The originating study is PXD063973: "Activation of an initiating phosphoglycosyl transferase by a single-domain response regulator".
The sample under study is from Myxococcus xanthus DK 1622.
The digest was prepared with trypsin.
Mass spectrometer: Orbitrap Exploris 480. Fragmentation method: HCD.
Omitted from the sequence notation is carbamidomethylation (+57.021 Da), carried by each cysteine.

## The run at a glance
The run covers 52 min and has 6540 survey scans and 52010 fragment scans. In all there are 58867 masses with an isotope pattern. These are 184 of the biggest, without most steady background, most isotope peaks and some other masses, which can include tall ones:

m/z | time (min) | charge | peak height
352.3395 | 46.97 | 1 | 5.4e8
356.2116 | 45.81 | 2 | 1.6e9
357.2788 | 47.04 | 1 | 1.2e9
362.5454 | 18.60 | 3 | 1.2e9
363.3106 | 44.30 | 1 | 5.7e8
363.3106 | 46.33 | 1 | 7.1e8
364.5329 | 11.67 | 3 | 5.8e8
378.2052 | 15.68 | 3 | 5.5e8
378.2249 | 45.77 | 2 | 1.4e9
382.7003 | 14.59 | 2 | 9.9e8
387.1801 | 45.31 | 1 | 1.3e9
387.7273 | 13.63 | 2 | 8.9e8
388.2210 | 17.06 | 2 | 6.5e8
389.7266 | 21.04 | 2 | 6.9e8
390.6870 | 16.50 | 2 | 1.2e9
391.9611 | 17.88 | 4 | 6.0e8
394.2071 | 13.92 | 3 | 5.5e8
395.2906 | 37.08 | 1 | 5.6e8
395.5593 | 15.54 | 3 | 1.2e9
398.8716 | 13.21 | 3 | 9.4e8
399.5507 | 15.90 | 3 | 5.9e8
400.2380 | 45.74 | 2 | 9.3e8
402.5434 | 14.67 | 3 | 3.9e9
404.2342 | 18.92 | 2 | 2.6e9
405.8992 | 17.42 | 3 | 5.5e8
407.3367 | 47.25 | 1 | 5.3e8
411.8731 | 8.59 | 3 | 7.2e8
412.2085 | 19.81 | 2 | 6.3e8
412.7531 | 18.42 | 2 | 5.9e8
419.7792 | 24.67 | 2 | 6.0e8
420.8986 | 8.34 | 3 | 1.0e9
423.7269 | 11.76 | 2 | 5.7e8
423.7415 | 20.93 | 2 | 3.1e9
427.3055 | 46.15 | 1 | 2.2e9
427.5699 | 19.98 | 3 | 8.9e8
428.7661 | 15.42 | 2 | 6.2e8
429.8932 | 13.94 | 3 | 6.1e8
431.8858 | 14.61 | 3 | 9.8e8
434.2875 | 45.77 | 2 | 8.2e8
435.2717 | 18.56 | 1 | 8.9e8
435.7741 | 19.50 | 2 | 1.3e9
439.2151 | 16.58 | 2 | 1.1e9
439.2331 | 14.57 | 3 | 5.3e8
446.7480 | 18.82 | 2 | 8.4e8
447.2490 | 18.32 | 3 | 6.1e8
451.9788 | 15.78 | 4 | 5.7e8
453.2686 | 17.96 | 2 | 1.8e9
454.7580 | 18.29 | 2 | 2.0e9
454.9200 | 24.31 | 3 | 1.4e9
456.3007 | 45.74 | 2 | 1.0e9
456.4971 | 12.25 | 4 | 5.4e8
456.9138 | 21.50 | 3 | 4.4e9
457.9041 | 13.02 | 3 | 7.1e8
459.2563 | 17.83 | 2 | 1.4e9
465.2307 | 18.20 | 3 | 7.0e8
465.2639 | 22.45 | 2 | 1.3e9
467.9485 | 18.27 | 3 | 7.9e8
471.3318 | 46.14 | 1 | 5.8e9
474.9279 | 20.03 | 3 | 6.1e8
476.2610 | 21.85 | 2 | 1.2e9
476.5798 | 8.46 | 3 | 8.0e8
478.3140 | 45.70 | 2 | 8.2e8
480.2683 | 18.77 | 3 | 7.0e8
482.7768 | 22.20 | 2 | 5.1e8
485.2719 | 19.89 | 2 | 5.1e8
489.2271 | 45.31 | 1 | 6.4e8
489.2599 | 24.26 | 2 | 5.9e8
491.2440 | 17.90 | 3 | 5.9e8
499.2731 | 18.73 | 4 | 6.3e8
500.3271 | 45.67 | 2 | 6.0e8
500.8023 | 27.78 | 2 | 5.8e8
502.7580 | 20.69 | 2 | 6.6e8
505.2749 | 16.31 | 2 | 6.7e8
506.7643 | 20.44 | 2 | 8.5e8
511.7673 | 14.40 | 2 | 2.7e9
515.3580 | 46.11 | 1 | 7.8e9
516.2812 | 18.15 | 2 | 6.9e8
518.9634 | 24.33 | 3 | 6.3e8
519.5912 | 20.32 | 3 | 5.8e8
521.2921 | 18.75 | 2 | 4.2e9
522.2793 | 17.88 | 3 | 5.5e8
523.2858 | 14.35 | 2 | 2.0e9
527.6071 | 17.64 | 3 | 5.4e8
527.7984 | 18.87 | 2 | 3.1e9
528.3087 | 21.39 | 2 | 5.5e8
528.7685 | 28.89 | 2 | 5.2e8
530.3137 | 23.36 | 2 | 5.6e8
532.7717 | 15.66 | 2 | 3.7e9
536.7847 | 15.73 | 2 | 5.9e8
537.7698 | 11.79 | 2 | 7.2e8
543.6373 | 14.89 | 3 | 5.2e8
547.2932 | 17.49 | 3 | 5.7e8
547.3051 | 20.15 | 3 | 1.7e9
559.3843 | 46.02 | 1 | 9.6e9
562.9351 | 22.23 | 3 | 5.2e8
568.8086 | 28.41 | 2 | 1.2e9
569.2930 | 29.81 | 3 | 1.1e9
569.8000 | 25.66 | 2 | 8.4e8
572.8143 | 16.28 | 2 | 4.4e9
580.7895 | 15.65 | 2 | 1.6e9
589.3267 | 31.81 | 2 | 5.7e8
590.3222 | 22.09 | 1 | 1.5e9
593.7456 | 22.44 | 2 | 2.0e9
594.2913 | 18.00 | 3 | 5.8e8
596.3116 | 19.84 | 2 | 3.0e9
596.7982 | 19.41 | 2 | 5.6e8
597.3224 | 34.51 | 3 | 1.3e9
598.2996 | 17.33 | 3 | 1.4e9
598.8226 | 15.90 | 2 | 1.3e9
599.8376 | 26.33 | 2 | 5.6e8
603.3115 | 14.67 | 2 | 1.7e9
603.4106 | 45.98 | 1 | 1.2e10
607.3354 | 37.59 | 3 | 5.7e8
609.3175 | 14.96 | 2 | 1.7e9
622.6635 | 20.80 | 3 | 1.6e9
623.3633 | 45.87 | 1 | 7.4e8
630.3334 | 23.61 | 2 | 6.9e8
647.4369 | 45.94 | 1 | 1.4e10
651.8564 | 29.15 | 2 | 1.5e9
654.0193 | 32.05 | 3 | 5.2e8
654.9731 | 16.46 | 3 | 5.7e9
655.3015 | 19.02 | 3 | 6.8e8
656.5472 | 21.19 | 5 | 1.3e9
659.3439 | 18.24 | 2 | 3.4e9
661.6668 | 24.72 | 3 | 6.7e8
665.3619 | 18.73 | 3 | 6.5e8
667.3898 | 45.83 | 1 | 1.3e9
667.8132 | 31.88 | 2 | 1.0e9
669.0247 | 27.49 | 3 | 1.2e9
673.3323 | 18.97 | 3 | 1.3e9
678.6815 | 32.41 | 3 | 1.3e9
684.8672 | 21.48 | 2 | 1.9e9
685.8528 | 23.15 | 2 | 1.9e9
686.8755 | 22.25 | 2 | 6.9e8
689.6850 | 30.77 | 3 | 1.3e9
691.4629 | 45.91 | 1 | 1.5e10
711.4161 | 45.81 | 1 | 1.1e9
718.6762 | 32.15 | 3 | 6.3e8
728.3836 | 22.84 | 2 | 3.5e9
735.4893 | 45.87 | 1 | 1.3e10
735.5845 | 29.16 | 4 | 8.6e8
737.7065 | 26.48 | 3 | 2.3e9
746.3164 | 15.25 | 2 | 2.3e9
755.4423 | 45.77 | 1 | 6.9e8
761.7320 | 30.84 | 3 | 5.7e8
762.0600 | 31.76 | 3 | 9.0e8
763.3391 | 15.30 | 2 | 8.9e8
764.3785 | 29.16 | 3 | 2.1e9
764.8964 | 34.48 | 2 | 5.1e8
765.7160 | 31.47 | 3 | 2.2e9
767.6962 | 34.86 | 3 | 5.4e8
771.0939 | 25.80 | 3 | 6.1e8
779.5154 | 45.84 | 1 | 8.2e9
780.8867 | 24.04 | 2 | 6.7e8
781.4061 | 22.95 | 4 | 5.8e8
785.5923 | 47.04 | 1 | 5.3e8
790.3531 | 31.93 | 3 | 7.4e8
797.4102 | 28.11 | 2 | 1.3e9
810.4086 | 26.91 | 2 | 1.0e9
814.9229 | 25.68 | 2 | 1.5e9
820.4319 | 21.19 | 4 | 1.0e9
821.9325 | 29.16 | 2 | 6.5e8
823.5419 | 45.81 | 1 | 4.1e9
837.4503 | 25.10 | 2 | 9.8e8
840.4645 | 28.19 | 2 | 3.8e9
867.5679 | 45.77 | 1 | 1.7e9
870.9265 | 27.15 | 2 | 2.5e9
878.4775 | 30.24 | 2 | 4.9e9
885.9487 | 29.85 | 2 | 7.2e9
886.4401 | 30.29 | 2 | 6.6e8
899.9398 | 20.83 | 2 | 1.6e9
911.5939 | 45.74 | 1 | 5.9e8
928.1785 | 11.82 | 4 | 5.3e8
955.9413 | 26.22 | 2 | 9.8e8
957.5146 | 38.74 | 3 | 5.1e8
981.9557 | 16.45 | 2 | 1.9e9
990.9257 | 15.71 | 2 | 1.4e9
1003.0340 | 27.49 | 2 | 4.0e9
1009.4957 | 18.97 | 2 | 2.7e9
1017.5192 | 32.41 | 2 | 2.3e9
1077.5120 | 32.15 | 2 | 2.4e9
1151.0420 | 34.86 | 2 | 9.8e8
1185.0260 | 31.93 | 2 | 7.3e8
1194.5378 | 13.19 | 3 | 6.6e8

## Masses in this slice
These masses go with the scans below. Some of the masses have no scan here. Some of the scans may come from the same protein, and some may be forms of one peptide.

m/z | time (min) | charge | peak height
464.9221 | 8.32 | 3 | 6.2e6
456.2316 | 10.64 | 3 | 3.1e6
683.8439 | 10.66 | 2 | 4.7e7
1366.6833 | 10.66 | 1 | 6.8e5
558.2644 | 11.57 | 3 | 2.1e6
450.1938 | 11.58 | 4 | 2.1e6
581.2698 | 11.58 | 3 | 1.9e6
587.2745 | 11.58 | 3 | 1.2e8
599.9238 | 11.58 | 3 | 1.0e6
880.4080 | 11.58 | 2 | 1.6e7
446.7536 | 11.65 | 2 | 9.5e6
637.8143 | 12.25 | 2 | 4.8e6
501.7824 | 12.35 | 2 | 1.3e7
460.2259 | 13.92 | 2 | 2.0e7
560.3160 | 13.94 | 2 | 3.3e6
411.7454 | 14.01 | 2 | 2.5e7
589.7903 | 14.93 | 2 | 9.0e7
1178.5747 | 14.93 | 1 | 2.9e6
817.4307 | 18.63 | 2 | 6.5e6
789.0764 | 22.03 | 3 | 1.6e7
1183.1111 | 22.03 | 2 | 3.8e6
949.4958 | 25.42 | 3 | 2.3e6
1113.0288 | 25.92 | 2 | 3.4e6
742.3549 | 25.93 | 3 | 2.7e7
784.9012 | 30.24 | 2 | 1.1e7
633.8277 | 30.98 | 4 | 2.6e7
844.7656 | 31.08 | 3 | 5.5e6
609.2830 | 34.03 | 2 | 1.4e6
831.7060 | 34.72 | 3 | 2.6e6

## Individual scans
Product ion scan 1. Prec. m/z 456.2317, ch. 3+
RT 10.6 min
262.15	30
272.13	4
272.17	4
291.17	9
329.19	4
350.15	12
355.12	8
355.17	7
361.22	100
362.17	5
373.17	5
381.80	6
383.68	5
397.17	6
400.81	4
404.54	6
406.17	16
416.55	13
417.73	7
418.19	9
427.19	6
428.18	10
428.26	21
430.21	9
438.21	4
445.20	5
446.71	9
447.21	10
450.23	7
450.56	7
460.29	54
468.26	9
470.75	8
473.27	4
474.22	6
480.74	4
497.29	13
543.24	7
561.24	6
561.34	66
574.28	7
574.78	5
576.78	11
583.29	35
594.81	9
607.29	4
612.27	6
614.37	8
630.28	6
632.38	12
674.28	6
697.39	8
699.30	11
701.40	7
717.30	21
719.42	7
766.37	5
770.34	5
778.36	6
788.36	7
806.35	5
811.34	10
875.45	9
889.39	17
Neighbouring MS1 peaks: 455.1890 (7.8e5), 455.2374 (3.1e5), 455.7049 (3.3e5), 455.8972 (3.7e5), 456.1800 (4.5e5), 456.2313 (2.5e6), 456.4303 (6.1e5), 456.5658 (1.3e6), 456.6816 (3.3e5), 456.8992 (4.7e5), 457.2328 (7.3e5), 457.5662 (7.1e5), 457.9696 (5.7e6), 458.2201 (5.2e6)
Peak labels: y2 (262.15), y3 (361.22), y4 (460.29), y5 (561.34), y6 (632.38), y7 (719.42), b4 (373.17), b5 (474.22), b9 (806.35), y5-H2O++ (272.17), y6-H2O (614.37), y7-H2O (701.40), y9-H2O (875.45), b4-H2O (355.17), b6-H2O (543.24), b7-H2O (630.28), b8-H2O (717.30), b9-H2O (788.36), b10-H2O (889.39), a9 (778.36), prec-H2O+++ (450.23), prec-NH3+++ (450.56), internal PSS (272.13)
ID: TPSSTSSSATVVSR [98%]

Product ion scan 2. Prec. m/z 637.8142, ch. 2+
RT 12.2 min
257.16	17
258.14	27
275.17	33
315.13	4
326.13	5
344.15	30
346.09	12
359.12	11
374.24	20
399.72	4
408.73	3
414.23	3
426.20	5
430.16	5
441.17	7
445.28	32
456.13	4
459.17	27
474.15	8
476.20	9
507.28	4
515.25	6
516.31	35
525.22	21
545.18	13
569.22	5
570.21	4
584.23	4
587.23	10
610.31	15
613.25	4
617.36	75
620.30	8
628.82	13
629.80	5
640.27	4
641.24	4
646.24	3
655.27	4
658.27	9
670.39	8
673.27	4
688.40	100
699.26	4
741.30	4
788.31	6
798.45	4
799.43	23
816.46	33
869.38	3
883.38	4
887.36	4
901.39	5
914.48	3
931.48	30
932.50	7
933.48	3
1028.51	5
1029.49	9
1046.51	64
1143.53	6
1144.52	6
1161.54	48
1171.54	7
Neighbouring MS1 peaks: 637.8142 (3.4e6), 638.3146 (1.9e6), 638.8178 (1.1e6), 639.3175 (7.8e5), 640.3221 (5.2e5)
Peak labels: y2 (275.17), y3 (374.24), y4 (445.28), y5 (516.31), y6 (617.36), y7 (688.40), y8 (816.46), y8++ (408.73), y9 (931.48), y10 (1046.51), y11 (1161.54), b3 (344.15), b4 (459.17), b5 (587.23), b6 (658.27), b9 (901.39), y2-H2O (257.16), y2-NH3 (258.14), y7-H2O (670.39), y8-H2O (798.45), y8-NH3 (799.43), y8-H2O++ (399.72), y10-H2O (1028.51), y10-NH3 (1029.49), y10-NH3++ (515.25), y11-H2O (1143.53), y11-NH3 (1144.52), b3-H2O (326.13), b4-H2O (441.17), b5-H2O (569.22), b5-NH3 (570.21), b6-NH3 (641.24), b7-H2O (741.30), b9-H2O (883.38), internal DQA (315.13), internal DDD (346.09), internal DDQ (359.12), internal DDQA (430.16), internal DDDQ (474.15)
ID: LDDDQATAAVQK [99%]

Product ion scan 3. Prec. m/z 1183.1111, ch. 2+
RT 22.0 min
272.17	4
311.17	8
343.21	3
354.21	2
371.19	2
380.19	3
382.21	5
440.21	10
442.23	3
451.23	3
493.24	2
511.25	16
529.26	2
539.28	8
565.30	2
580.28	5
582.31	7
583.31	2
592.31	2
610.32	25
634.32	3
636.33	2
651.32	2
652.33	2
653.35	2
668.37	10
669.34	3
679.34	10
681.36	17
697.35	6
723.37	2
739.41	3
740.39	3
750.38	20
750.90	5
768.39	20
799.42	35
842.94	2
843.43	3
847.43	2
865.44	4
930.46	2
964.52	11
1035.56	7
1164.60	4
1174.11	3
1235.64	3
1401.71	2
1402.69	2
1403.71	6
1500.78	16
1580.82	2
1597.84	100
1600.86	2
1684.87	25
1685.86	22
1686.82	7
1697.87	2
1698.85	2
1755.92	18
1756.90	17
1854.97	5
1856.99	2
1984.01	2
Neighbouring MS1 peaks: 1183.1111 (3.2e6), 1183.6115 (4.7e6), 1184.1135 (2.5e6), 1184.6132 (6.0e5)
Peak labels: y2 (272.17), y3 (343.21), y6 (668.37), y7 (739.41), y9 (964.52), y10 (1035.56), y11 (1164.60), y12 (1235.64), y15 (1500.78), y15++ (750.90), y16 (1597.84), y16++ (799.42), y17 (1684.87), y17++ (842.94), y19 (1854.97), y20 (1984.01), b4 (311.17), b5 (382.21), b6 (511.25), b7 (610.32), b8 (681.36), b9 (768.39), b10 (865.44), b16 (1401.71), y16-NH3 (1580.82), b6-H2O (493.24), b7-H2O (592.31), b9-H2O (750.38), b10-H2O (847.43), a5 (354.21), a9 (740.39), prec-H2O++ (1174.11), internal AAEV (371.19), internal PAAAE (440.21), internal PAAAEV (539.28)
ID: APAAAEVASPPPAAEAPQAPVEAPR [99%]

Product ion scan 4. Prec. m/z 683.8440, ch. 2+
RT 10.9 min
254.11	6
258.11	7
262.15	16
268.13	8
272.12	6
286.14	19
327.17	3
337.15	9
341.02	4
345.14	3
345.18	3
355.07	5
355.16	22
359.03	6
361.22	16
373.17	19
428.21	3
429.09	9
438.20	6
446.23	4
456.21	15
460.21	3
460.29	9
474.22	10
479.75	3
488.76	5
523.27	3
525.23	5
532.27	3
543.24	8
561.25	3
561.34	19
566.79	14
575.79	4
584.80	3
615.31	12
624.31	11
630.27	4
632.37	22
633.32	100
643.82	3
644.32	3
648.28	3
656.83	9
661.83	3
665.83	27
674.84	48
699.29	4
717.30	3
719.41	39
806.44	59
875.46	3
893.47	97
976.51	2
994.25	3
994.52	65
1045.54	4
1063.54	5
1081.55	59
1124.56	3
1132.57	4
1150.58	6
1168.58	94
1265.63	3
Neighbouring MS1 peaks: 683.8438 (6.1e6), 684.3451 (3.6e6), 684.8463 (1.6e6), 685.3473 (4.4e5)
The same neutral mass as scan 1, at another charge and at about the same time. Shared peaks include scan 1's b4, b5, y2, y3, y4, y5, y6 and y7.
Peak labels: y2 (262.15), y3 (361.22), y4 (460.29), y5 (561.34), y6 (632.37), y7 (719.41), y8 (806.44), y9 (893.47), y10 (994.52), y11 (1081.55), y12 (1168.58), y12++ (584.80), y13 (1265.63), y13++ (633.32), b3 (286.14), b4 (373.17), b5 (474.22), b6 (561.25), b7 (648.28), y9-H2O (875.46), y10-H2O (976.51), y10-H2O++ (488.76), y11-H2O (1063.54), y11-H2O++ (532.27), y12-H2O (1150.58), y12-H2O++ (575.79), y13-H2O++ (624.31), b3-H2O (268.13), b4-H2O (355.16), b5-H2O (456.21), b6-H2O (543.24), b7-H2O (630.27), b8-H2O (717.30), a5 (446.23), prec-H2O++ (674.84), internal PSS-H2O (254.11), internal PSS (272.12)
ID: TPSSTSSSATVVSR [99%]

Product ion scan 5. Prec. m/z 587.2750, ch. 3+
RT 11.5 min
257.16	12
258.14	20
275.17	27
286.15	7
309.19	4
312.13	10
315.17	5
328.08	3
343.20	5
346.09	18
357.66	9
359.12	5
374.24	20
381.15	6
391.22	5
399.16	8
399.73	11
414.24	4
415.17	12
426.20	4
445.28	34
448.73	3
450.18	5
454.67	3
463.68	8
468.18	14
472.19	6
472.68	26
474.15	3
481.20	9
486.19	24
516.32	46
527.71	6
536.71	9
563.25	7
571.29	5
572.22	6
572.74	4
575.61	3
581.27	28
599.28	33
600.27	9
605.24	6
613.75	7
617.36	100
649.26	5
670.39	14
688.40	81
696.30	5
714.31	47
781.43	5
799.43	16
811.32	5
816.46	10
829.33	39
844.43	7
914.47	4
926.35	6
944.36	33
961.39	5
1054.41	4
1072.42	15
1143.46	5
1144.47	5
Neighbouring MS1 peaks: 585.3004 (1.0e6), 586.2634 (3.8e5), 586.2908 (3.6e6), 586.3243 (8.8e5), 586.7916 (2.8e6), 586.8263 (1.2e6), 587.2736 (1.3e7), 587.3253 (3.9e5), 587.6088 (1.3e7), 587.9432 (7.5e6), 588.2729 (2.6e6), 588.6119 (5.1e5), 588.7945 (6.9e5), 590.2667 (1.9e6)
Against scan 2, this peptide measures about 485.19 Da heavier. The peaks in common include scan 2's y2, y3, y4, y5, y6, y7 and y8. Moved by the same mass: scan 2's b3 to 829.33 (b8 here), b4 to 944.36 (b9 here), b5 to 1072.42 (b10 here), b6 to 1143.46 (b11 here).
Peak labels: y2 (275.17), y3 (374.24), y4 (445.28), y5 (516.32), y6 (617.36), y6++ (309.19), y7 (688.40), y8 (816.46), y11++ (581.27), b3 (312.13), b4 (399.16), b5 (486.19), b6 (599.28), b7 (714.31), b7++ (357.66), b8 (829.33), b8++ (415.17), b9 (944.36), b9++ (472.68), b10 (1072.42), b10++ (536.71), b11 (1143.46), y2-H2O (257.16), y2-NH3 (258.14), y7-H2O (670.39), y8-NH3 (799.43), y8-H2O++ (399.73), b4-H2O (381.15), b5-H2O (468.18), b7-H2O (696.30), b8-H2O (811.32), b9-H2O (926.35), b9-H2O++ (463.68), b10-H2O (1054.41), b10-H2O++ (527.71), b12-H2O++ (613.75), b13-H2O++ (649.26), a6 (571.29), internal ATAA (315.17), internal TAAV (343.20), internal DDD (346.09), internal DDQ (359.12), internal DDDQ (474.15), b11 13C (1144.47)
ID: SHSSSLDDDQATAAVQK [99%]

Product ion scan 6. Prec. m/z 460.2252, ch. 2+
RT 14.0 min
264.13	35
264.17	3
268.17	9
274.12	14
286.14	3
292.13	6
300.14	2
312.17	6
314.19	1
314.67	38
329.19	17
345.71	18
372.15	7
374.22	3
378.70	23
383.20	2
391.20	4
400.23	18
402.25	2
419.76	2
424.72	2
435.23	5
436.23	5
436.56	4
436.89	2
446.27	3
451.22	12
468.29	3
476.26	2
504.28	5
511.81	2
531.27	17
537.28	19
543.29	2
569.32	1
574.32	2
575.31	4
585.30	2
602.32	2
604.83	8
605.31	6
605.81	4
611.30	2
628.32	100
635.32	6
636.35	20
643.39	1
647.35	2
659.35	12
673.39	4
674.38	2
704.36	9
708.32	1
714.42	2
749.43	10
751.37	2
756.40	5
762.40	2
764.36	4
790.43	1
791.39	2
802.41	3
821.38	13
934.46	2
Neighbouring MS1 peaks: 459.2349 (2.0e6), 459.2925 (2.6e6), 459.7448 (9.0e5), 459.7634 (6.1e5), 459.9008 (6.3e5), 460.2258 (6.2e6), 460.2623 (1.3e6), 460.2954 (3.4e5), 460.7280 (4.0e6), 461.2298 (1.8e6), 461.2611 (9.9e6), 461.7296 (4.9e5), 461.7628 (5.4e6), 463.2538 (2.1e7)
Peak labels: y3 (329.19), y4 (400.23), y5 (531.27), y6 (628.32), y6++ (314.67), y7 (791.39), b2 (292.13), y3-NH3 (312.17), y4-NH3 (383.20), y6-NH3 (611.30), b2-H2O (274.12), b3-NH3 (372.15), a2 (264.13), prec-H2O++ (451.22), internal PMA (300.14)
ID: QYPMAPGR [99%]
Probably mixed in: VGEMISER [z=2] - y3 (391.20), y4 (504.28), y5 (635.32), y6 (764.36), y7 (821.38)

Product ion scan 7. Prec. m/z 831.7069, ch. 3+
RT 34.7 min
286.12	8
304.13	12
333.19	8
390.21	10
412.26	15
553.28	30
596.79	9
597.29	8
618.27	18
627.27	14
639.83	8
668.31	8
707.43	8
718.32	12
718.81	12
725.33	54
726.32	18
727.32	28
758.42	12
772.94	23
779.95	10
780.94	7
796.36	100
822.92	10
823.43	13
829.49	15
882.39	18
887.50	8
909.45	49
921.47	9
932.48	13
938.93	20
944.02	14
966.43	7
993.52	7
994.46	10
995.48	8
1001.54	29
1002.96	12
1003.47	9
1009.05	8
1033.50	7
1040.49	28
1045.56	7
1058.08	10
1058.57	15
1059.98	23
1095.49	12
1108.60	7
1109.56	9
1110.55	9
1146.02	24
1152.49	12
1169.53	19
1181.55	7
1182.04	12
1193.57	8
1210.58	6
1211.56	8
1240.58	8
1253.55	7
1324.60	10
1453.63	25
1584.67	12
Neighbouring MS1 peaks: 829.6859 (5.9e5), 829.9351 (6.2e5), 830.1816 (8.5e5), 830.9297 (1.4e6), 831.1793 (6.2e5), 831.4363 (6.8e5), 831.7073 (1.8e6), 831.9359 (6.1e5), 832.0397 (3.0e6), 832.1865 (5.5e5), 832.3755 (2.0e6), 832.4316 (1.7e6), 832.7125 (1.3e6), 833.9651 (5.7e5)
Peak labels: y2 (333.19), y3 (390.21), y4 (553.28), y5 (668.31), y6 (725.33), y7 (796.36), y8 (909.45), y9 (1040.49), y10 (1169.53), y11 (1240.58), y16++ (882.39), y17++ (938.93), y18++ (1002.96), y19++ (1059.98), y20++ (1095.49), y21++ (1146.02), y22++ (1181.55), b3 (304.13), b11 (1152.49), b12 (1253.55), b13 (1324.60), b14 (1453.63), b15 (1584.67), b3-H2O (286.12)
ID: MATANQLVDADTAEMIAGDYGWK and a sodium ion in place of a proton (+21.982 Da), position not fixed by the fragments [90%]

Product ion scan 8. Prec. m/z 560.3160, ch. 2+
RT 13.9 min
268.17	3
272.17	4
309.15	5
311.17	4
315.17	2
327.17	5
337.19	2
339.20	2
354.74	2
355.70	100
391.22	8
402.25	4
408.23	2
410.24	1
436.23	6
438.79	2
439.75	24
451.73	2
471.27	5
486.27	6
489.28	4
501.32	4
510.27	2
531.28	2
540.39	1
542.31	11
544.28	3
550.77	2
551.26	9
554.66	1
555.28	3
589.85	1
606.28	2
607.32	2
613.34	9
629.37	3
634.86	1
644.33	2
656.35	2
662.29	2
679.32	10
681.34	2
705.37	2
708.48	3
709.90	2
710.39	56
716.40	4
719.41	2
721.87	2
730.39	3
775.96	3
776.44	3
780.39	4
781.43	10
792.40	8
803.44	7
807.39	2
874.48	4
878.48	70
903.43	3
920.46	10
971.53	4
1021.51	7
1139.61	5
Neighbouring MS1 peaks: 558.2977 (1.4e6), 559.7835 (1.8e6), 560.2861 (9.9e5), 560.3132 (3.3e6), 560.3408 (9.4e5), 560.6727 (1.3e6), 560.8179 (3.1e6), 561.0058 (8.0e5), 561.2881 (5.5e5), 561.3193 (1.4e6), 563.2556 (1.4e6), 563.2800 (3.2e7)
Peak labels: y2 (272.17), y5 (542.31), y6 (613.34), y7 (710.39), y7++ (355.70), y8 (781.43), y8++ (391.22), y9 (878.48), y9++ (439.75), y10++ (489.28), b4 (339.20), b5 (410.24), internal AVP (268.17), internal APAA (311.17), internal PAPA (337.19), internal PAPAA (408.23)
ID: AAVPAPAAAQPR [99%]

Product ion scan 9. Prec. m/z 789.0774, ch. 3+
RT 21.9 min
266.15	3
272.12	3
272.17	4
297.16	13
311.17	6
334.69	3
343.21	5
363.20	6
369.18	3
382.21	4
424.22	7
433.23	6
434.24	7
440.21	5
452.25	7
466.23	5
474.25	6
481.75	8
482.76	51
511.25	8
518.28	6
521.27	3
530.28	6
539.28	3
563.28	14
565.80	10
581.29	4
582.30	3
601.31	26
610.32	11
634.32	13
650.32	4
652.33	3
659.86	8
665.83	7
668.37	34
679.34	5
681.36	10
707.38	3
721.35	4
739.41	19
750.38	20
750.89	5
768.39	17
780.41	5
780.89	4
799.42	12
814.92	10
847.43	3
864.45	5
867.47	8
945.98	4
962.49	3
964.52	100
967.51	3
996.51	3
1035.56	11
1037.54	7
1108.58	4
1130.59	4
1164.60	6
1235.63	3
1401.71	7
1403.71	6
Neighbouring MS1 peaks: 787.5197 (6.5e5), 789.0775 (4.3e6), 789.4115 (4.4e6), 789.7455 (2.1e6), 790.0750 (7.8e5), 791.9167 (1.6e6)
The same neutral mass as scan 3, at another charge and at about the same time. Shared peaks include that scan's y6, y7, y9, y10, y11, y12, y15++ and y16++.
Peak labels: y2 (272.17), y3 (343.21), y6 (668.37), y6++ (334.69), y7 (739.41), y8 (867.47), y8++ (434.24), y9 (964.52), y9++ (482.76), y10 (1035.56), y10++ (518.28), y11 (1164.60), y12 (1235.63), y15++ (750.89), y16++ (799.42), b4 (311.17), b5 (382.21), b6 (511.25), b7 (610.32), b8 (681.36), b9 (768.39), b11 (962.49), b13 (1130.59), b16 (1401.71), y9-NH3++ (474.25), b9-H2O (750.38), b10-H2O (847.43), internal PPA (266.15), internal AAE (272.12), internal APQ (297.16), internal PPPA (363.20), internal PAAE (369.18), internal PAAAE (440.21), internal PPAAE (466.23), internal PAAAEV (539.28), internal PPPAAE (563.28)
ID: APAAAEVASPPPAAEAPQAPVEAPR [98%]

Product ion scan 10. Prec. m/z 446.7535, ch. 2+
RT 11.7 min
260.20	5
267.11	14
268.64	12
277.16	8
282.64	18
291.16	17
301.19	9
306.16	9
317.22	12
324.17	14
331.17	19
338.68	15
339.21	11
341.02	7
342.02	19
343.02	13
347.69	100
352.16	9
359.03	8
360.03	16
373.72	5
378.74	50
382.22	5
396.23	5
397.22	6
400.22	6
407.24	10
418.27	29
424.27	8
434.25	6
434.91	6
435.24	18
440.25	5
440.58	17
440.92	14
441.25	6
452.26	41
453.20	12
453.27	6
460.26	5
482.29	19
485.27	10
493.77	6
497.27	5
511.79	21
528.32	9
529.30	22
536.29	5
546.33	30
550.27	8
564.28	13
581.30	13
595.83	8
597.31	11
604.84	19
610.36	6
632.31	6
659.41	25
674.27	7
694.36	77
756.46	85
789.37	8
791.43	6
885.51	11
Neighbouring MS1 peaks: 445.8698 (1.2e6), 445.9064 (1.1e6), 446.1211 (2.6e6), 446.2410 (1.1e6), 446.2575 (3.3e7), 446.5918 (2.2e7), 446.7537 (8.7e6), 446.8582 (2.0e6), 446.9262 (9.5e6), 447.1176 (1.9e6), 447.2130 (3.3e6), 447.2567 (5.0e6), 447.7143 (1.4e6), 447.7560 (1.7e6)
Peak labels: y4 (482.29), y5 (597.31), y6 (694.36), y6++ (347.69), y7++ (397.22), y6-H2O++ (338.68)
ID: VVPDHLGR [95%]
Probably mixed in: KSVHEPLQTGIK [z=3] - y2 (260.20), y3 (317.22), y4 (418.27), b4 (452.26), y5 (546.33), b5 (581.30), y6 (659.41), y7 (756.46), y8 (885.51)

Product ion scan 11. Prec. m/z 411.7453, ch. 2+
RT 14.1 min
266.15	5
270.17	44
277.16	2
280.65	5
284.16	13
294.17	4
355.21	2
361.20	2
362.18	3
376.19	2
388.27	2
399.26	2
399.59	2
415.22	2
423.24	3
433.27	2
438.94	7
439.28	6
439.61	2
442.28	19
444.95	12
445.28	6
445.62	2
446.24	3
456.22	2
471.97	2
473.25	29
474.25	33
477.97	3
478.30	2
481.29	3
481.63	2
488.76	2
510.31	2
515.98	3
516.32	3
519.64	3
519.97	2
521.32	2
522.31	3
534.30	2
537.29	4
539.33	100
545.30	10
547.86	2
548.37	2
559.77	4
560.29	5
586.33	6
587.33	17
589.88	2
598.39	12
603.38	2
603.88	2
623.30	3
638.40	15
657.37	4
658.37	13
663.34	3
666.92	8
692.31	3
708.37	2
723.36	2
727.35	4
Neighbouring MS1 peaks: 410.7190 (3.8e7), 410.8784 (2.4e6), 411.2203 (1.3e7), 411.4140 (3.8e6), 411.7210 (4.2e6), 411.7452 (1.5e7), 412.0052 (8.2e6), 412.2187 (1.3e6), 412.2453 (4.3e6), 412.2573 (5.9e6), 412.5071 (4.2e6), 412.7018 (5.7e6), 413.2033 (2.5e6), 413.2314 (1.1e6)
Peak labels: y4 (442.28), y5 (539.33), y5++ (270.17), y6 (638.40), b3 (284.16), y5-NH3 (522.31), b3-H2O (266.15)
ID: SPVPPAVR [90%]
Probably mixed in: YALPNSR [z=2] - y3 (376.19), y4 (473.25), y5 (586.33), y6 (657.37)

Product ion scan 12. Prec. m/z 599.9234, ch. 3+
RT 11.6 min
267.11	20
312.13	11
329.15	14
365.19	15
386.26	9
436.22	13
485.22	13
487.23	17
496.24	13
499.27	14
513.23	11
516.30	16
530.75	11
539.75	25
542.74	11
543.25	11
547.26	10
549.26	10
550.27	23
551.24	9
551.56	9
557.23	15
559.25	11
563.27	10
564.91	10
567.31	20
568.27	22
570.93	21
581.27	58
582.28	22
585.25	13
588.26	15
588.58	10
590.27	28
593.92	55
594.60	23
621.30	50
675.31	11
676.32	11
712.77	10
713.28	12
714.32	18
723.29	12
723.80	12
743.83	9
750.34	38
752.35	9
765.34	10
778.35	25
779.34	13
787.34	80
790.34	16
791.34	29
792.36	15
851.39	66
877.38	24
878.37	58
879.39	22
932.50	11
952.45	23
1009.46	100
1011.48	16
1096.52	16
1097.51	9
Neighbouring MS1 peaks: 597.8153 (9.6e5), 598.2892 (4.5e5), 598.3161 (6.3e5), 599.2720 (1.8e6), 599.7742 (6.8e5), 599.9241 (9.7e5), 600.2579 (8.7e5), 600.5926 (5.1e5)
Peak labels: no ion series assigned
ID: none found

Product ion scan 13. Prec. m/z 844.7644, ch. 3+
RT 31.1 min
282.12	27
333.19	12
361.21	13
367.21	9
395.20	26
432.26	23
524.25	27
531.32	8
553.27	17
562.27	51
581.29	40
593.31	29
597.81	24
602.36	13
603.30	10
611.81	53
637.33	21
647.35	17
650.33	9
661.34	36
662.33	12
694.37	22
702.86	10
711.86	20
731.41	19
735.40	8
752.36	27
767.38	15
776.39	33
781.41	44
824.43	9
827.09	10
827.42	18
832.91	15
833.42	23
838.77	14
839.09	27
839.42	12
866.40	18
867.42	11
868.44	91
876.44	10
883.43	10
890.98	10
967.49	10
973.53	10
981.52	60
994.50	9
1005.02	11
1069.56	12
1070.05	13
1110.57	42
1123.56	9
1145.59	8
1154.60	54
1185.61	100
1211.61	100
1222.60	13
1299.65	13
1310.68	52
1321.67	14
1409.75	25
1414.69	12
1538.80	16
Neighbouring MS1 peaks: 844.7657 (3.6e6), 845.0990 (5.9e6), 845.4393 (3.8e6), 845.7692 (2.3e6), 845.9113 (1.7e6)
Peak labels: y3 (361.21), y5 (581.29), y6 (694.37), y7 (781.41), y8 (868.44), y9 (981.52), y10 (1110.57), y11 (1211.61), y12 (1310.68), y13 (1409.75), y14 (1538.80), y16++ (890.98), y21++ (1154.60), b3 (282.12), b4 (395.20), b5 (524.25), b6 (637.33), b7 (752.36), b8 (866.40), b9 (994.50), b10++ (562.27), b11 (1222.60), b11++ (611.81), b12 (1321.67), b12++ (661.34), b13++ (711.86), b14++ (776.39), b16++ (876.44), b19++ (1005.02), y21-H2O++ (1145.59), b10-H2O++ (553.27), b11-NH3++ (603.30), b13-H2O++ (702.86), b14-H2O++ (767.38), b18-H2O++ (967.49), a4 (367.21), prec-NH3+++ (839.09)
ID: SHGIELDNKEVVTELSSLGYDVK [99%]

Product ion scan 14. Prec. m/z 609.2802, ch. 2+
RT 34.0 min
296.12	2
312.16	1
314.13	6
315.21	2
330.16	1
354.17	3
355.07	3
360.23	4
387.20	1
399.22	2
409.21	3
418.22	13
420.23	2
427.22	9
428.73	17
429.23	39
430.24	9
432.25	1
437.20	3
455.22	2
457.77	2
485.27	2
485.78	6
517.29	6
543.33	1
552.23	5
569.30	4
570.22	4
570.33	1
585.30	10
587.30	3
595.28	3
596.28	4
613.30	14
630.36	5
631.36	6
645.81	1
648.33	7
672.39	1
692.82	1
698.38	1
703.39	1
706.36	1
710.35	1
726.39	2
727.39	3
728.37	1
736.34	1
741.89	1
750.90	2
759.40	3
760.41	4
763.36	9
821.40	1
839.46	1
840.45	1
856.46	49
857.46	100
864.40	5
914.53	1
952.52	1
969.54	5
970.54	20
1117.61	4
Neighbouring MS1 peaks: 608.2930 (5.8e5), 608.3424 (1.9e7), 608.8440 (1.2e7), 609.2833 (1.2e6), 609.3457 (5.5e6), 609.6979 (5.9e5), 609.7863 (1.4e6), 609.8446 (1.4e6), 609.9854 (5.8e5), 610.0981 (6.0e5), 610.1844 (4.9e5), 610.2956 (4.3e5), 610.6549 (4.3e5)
Peak labels: y3 (418.22), y4 (517.29), y5 (648.33), y6 (763.36), y7 (864.40), b3 (354.17), b4 (455.22), b4-H2O (437.20), b5-H2O (552.23), a4 (427.22)
ID: [Gln->pyro-Glu]-QELTDMVWGR [90%]
Probably mixed in: VFIPESLWPK [z=2] - b3 (360.23), y3 (430.24), y4 (543.33), y5 (630.36), y6 (759.40), y7 (856.46), y8 (969.54)

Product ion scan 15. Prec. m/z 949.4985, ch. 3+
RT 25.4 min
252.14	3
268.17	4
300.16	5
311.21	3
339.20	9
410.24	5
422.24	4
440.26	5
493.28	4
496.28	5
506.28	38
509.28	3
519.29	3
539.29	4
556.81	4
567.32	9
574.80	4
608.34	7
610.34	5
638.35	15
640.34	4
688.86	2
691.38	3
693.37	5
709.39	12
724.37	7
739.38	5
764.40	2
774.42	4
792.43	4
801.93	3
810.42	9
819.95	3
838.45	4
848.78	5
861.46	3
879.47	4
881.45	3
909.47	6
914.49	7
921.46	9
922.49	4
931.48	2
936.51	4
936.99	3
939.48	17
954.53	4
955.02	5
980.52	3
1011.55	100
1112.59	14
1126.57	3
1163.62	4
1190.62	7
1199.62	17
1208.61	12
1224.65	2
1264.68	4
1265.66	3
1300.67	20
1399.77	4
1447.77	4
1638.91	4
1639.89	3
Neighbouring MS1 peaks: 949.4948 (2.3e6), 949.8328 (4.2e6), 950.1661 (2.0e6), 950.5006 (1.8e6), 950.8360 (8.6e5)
Peak labels: y5 (519.29), y9 (914.49), y10 (1011.55), y10++ (506.28), y11 (1112.59), y12 (1199.62), y13 (1300.67), y17++ (819.95), b3 (300.16), b5 (496.28), b6 (567.32), b7 (638.35), b8 (709.39), b10 (939.48), b13 (1208.61), y27-NH3++ (1265.66), b8-H2O (691.38), b9-H2O (792.43), b10-H2O (921.46), b13-H2O (1190.62), internal APVA (339.20), internal PVAAA (410.24)
ID: VEAPVAAATEPTAPAAVTSTPPAQVAEATK [90%]

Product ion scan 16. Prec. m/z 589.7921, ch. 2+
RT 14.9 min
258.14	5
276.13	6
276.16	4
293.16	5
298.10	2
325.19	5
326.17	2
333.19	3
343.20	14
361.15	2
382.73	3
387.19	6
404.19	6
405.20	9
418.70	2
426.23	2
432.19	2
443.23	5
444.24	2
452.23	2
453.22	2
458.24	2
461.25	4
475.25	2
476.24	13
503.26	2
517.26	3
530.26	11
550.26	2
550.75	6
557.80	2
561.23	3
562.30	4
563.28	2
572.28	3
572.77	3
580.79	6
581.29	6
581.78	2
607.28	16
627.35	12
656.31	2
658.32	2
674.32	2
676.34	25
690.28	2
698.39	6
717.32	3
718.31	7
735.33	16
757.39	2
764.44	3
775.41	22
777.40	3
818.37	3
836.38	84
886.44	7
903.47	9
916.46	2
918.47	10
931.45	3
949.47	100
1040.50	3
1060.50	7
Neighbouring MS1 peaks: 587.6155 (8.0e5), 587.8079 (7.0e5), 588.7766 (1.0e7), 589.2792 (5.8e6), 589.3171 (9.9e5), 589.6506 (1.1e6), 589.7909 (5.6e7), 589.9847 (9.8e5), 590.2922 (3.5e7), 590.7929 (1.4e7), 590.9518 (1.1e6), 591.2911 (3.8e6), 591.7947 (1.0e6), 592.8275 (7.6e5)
Peak labels: y2 (276.16), y3 (405.20), y4 (476.24), y5 (607.28), y6 (735.33), y7 (836.38), y7++ (418.70), y8 (949.47), b3 (343.20), b4 (444.24), y2-H2O (258.14), y3-H2O (387.19), y6-H2O (717.32), y6-NH3 (718.31), y7-H2O (818.37), y9-NH3 (1060.50), y9-H2O++ (530.26), b3-H2O (325.19), b3-NH3 (326.17), b4-H2O (426.23), prec-H2O++ (580.79), internal TQM (361.15), internal TQMA (432.19), prec-H2O++ 13C (581.29)
ID: TQITQMAEEK [99%]

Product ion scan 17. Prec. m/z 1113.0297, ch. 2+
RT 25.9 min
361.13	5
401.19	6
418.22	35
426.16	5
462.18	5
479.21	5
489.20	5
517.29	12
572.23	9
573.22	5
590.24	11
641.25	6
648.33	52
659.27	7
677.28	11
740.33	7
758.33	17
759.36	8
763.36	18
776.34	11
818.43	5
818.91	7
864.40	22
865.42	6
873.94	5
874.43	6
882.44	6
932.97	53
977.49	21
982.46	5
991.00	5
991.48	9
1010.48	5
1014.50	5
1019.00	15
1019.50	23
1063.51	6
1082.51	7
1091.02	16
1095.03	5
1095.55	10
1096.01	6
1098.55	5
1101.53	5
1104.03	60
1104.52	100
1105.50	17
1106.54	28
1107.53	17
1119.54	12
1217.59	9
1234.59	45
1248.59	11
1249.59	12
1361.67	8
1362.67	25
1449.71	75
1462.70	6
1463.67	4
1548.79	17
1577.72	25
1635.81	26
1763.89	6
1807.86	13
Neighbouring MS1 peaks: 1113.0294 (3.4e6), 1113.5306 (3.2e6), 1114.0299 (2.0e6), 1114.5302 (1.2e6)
Compared with scan 14, this peptide measures about 1007.50 Da heavier. The peaks in common include that scan's y3, y4, y5, y6 and y7. Moved by the same mass: that scan's b3 to 1361.67 (b13 here), b4 to 1462.70 (b14 here).
Peak labels: y3 (418.22), y4 (517.29), y5 (648.33), y6 (763.36), y7 (864.40), y8 (977.49), y9 (1106.54), y10 (1234.59), y11 (1362.67), y12 (1449.71), y13 (1548.79), y14 (1635.81), y15 (1763.89), y15++ (882.44), y16++ (932.97), y18++ (1019.00), b4 (361.13), b5 (462.18), b6 (590.24), b7 (677.28), b8 (776.34), b10 (991.48), b11 (1119.54), b12 (1248.59), b13 (1361.67), b14 (1462.70), b15 (1577.72), b17 (1807.86), y3-NH3 (401.19), y15-NH3++ (873.94), y18-NH3++ (1010.48), b6-H2O (572.23), b6-NH3 (573.22), b7-H2O (659.27), b8-H2O (758.33), b11-H2O (1101.53), prec-H2O++ (1104.03), prec-NH3++ (1104.52), y18++ 13C (1019.50), b12 13C (1249.59)
ID: TSGDTQSVSKQELTDMVWGR [99%]

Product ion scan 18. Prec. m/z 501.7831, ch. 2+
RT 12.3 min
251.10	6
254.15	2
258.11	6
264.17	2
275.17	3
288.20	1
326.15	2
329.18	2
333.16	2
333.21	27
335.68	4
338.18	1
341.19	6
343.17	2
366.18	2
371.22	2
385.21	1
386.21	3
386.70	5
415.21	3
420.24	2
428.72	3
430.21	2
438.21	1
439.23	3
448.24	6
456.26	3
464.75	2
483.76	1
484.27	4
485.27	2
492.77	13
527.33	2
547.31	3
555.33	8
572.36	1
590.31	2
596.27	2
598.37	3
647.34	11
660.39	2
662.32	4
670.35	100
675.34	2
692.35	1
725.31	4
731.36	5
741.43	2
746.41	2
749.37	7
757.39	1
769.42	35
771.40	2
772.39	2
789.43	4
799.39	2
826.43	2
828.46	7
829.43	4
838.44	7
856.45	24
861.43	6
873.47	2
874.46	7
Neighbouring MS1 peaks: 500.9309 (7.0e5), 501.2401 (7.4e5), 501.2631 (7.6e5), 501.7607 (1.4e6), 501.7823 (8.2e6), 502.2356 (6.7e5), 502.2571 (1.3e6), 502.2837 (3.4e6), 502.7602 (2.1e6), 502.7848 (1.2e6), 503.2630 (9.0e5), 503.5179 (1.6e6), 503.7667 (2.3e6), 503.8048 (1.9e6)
Peak labels: y3 (333.21), y4 (448.24), y5 (547.31), y6 (660.39), y7 (789.43), b3 (343.17), b5 (555.33), b6 (670.35), b6++ (335.68), b7 (769.42), b7++ (385.21), b8 (856.45), b8++ (428.72), y8-NH3++ (464.75), b3-NH3 (326.15), b4-NH3 (439.23), b8-H2O (838.44), a5 (527.33), a7 (741.43), a8 (828.46)
ID: GRELVDVSK [99%]

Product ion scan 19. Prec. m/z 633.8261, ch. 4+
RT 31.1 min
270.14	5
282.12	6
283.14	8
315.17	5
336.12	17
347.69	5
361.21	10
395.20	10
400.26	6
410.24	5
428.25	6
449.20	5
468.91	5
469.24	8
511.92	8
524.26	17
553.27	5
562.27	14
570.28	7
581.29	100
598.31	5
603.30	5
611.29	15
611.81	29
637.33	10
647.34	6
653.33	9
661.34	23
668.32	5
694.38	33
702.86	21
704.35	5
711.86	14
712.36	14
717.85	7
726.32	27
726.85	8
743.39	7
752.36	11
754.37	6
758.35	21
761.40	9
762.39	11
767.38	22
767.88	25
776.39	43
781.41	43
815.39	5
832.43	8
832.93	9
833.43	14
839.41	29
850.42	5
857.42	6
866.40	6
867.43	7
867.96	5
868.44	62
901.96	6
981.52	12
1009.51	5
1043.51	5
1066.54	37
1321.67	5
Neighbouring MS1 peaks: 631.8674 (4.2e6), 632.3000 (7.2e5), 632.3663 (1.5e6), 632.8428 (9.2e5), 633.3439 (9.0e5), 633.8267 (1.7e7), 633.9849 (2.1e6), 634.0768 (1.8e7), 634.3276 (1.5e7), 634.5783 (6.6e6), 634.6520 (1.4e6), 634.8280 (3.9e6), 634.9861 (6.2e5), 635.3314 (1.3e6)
The same neutral mass as scan 13, in a different charge state and at about the same time. Shared peaks include scan 13's b13++, b14++, y3, y5, y6, y7, y8 and y9.
Peak labels: y3 (361.21), y5 (581.29), y6 (694.38), y6++ (347.69), y7 (781.41), y8 (868.44), y9 (981.52), b3 (282.12), b4 (395.20), b6 (637.33), b7 (752.36), b8 (866.40), b10++ (562.27), b11++ (611.81), b12 (1321.67), b12++ (661.34), b13++ (711.86), b14++ (776.39), b15++ (832.93), b10-H2O++ (553.27), b13-H2O++ (702.86), b14-H2O++ (767.38), b14-NH3++ (767.88), internal GYD (336.12), internal LGYD (449.20), b13++ 13C (712.36), b15++ 13C (833.43)
ID: SHGIELDNKEVVTELSSLGYDVK [99%]
Probably mixed in: SLGGLIDLCYR [z=2] - b4 (315.17), b5 (428.25), y5 (726.32), y6 (839.41), y8 (1009.51), y9 (1066.54)

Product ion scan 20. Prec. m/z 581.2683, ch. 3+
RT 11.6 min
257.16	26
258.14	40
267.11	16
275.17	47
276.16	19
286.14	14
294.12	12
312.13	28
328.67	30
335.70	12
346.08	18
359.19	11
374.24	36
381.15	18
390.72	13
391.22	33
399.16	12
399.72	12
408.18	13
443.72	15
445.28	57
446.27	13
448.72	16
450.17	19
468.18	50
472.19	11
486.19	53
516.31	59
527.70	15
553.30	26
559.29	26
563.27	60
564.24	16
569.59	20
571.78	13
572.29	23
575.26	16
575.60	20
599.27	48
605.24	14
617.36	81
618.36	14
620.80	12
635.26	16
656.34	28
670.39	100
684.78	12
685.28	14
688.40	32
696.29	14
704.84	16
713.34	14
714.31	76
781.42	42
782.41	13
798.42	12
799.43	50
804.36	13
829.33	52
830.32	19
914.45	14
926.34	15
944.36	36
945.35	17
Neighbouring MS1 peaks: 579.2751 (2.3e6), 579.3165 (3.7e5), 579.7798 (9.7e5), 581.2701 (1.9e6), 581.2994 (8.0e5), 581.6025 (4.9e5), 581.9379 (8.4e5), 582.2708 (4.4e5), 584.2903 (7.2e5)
Relative to scan 5, this peptide measures about 18.02 Da lighter. The peaks in common include scan 5's b7, b8, y2, y3, y4, y5, y6 and y7. Moved by the same mass, divided by the ion's charge: that scan's b9 to 926.34, b10++ to 527.70.
Peak labels: y2 (275.17), y3 (374.24), y4 (445.28), y5 (516.31), y6 (617.36), y7 (688.40), b3 (312.13), b4 (399.16), b5 (486.19), b6 (599.27), b7 (714.31), b8 (829.33), b9 (926.34), b10++ (527.70), b14++ (684.78), y2-H2O (257.16), y2-NH3 (258.14), y7-H2O (670.39), y7-H2O++ (335.70), y8-NH3 (799.43), y8-H2O++ (399.72), y9-NH3++ (448.72), y11-H2O++ (563.27), b3-H2O (294.12), b4-H2O (381.15), b5-H2O (468.18), b7-H2O (696.29), b12-NH3++ (605.24), prec-H2O+++ (575.26), prec-NH3+++ (575.60)
ID: SHSSSLDDD[Dehydrated]QATAAVQK [60%]; else SHSSSLDDDQAT[Dehydrated]AAVQK [5%]
Positional isomers that this scan does not fully resolve.

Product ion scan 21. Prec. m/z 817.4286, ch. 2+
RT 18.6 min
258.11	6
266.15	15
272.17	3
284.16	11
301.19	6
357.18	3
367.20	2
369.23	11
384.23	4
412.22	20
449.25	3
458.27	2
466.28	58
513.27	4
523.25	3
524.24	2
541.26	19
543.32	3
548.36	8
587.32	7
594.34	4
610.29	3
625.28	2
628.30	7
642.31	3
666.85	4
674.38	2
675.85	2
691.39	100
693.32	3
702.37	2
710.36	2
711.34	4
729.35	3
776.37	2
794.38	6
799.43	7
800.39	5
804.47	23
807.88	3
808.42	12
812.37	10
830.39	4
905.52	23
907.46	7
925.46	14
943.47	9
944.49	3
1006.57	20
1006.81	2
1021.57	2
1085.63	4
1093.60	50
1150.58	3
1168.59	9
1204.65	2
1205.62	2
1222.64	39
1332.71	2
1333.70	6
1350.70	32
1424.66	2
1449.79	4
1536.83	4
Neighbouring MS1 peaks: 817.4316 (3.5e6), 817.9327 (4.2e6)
Peak labels: y2 (272.17), y3 (369.23), y4 (466.28), y5 (594.34), y6 (691.39), y7 (804.47), y8 (905.52), y9 (1006.57), y10 (1093.60), y11 (1222.64), y12 (1350.70), y12++ (675.85), b3 (284.16), b4 (412.22), b5 (541.26), b6 (628.30), b7 (729.35), b8 (830.39), b9 (943.47), b11 (1168.59), y4-NH3 (449.25), y11-NH3 (1205.62), y12-H2O++ (666.85), b3-H2O (266.15), b5-H2O (523.25), b6-H2O (610.29), b7-H2O (711.34), b8-H2O (812.37), b9-H2O (925.46), b11-H2O (1150.58), a4 (384.23), a5 (513.27), prec-H2O++ (808.42), internal QE (258.11), internal VQE (357.18)
ID: PSVQESTTLPQPPPR [99%]

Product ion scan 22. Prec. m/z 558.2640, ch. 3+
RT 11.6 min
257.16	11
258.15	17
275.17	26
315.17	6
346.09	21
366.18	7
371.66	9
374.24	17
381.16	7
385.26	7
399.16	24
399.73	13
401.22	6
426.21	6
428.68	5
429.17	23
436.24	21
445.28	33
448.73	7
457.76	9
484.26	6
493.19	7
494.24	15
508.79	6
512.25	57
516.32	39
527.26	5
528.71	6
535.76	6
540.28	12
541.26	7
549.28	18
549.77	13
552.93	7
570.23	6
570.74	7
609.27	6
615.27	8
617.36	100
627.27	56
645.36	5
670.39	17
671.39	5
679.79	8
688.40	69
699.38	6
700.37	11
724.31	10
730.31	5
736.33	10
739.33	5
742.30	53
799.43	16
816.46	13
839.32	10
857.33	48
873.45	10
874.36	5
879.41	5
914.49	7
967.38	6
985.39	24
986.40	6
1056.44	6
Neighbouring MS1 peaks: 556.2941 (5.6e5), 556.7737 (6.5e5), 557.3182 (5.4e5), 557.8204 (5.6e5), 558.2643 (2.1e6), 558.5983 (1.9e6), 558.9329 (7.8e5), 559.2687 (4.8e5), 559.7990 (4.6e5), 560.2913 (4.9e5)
Compared with scan 5, this peptide measures about 87.03 Da lighter. The two peak together, so the shorter may have broken off the longer in the ion source. Recurring here: that scan's y2, y3, y4, y5, y6, y7 and y8. Shifted by that mass, divided by the ion's charge: scan 5's b5 to 399.16 (b4 here), b6 to 512.25 (b5 here), b7 to 627.27 (b6 here), b8 to 742.30 (b7 here), b8++ to 371.66 (b7++ here).
Peak labels: y2 (275.17), y3 (374.24), y4 (445.28), y5 (516.32), y6 (617.36), y7 (688.40), y8 (816.46), b4 (399.16), b5 (512.25), b6 (627.27), b7 (742.30), b7++ (371.66), b8 (857.33), b8++ (429.17), b9 (985.39), b9++ (493.19), b10++ (528.71), y2-H2O (257.16), y2-NH3 (258.15), y7-H2O (670.39), y8-NH3 (799.43), y8-H2O++ (399.73), b4-H2O (381.16), b5-H2O (494.24), b6-H2O (609.27), b8-H2O (839.32), b9-H2O (967.38), b11-H2O++ (570.23), internal ATAA (315.17), internal DDD (346.09)
ID: HSSSLDDDQATAAVQK [99%]

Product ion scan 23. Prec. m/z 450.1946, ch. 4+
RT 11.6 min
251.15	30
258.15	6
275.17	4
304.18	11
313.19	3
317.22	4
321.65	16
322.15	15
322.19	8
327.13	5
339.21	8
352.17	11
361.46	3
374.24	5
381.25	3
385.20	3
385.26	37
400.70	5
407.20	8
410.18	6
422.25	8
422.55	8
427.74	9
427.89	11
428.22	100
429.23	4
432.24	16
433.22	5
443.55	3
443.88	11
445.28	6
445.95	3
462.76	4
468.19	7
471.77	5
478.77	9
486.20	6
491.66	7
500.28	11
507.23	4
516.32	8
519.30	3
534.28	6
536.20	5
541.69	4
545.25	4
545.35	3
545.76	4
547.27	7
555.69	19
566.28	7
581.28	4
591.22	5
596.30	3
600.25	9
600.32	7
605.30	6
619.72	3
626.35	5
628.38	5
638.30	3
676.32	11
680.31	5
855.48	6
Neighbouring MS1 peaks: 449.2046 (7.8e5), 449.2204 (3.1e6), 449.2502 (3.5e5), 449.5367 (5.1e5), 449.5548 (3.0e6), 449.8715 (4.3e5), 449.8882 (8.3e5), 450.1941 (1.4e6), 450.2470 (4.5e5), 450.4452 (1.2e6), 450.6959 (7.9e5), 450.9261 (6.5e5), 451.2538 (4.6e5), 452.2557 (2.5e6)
Peak labels: y2 (275.17), y3 (374.24), y4 (445.28), y5 (516.32), y11++ (600.25), b5 (486.20), b9++ (491.66), b10++ (555.69), y2-NH3 (258.15), b5-H2O (468.19)
ID: SHSSSLDDDQATAAVQK with a calcium ion in place of two protons (+37.947 Da); the site is not settled [40%]

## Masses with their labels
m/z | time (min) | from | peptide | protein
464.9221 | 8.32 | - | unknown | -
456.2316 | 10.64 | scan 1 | TPSSTSSSATVVSR | infB
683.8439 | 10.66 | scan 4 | TPSSTSSSATVVSR | infB
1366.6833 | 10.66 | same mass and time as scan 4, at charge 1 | TPSSTSSSATVVSR | infB
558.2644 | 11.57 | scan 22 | HSSSLDDDQATAAVQK | infB
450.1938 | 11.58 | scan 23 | SHSSSLDDDQATAAVQK plus a calcium ion in place of two protons (+37.947 Da), site not determined (only a guess) | infB, if the peptide is right
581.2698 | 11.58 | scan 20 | SHSSSLDDD[Dehydrated]QATAAVQK (uncertain) | infB, if the peptide is right
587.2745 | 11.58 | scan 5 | SHSSSLDDDQATAAVQK | infB
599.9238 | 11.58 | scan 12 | unknown | -
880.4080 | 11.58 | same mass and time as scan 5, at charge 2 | SHSSSLDDDQATAAVQK | infB
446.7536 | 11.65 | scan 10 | VVPDHLGR | infB
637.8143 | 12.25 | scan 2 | LDDDQATAAVQK | infB
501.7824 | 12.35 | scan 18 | GRELVDVSK | infB
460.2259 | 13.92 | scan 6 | QYPMAPGR | infB
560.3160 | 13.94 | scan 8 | AAVPAPAAAQPR | infB
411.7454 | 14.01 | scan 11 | SPVPPAVR | infB
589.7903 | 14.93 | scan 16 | TQITQMAEEK | infB
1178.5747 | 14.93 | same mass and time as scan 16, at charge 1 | TQITQMAEEK | infB
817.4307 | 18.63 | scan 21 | PSVQESTTLPQPPPR | infB
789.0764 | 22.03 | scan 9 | APAAAEVASPPPAAEAPQAPVEAPR | infB
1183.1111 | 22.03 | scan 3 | APAAAEVASPPPAAEAPQAPVEAPR | infB
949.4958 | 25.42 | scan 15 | VEAPVAAATEPTAPAAVTSTPPAQVAEATK | infB
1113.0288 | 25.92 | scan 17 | TSGDTQSVSKQELTDMVWGR | infB
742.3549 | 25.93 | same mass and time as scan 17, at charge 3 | TSGDTQSVSKQELTDMVWGR | infB
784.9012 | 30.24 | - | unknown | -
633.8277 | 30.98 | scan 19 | SHGIELDNKEVVTELSSLGYDVK | infB
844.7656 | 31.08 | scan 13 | SHGIELDNKEVVTELSSLGYDVK | infB
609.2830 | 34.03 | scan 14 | [Gln->pyro-Glu]-QELTDMVWGR | infB
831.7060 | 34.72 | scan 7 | MATANQLVDADTAEMIAGDYGWK plus a sodium ion in place of a proton (+21.982 Da), site not determined | infB

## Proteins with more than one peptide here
- Scans 1, 2, 3, 4, 5, 6, 7, 8, 9, 10, 11, 13, 14, 15, 16, 17, 18, 19, 21 and 22: 17 peptides of Translation initiation factor IF-2 (infB, Q1DAM6). These scans cover residues 15-54, 142-245, 398-405, 416-432, 442-461, 480-489 and 524-546 of its 1072 residues. Scans 20 and 23 may belong here too.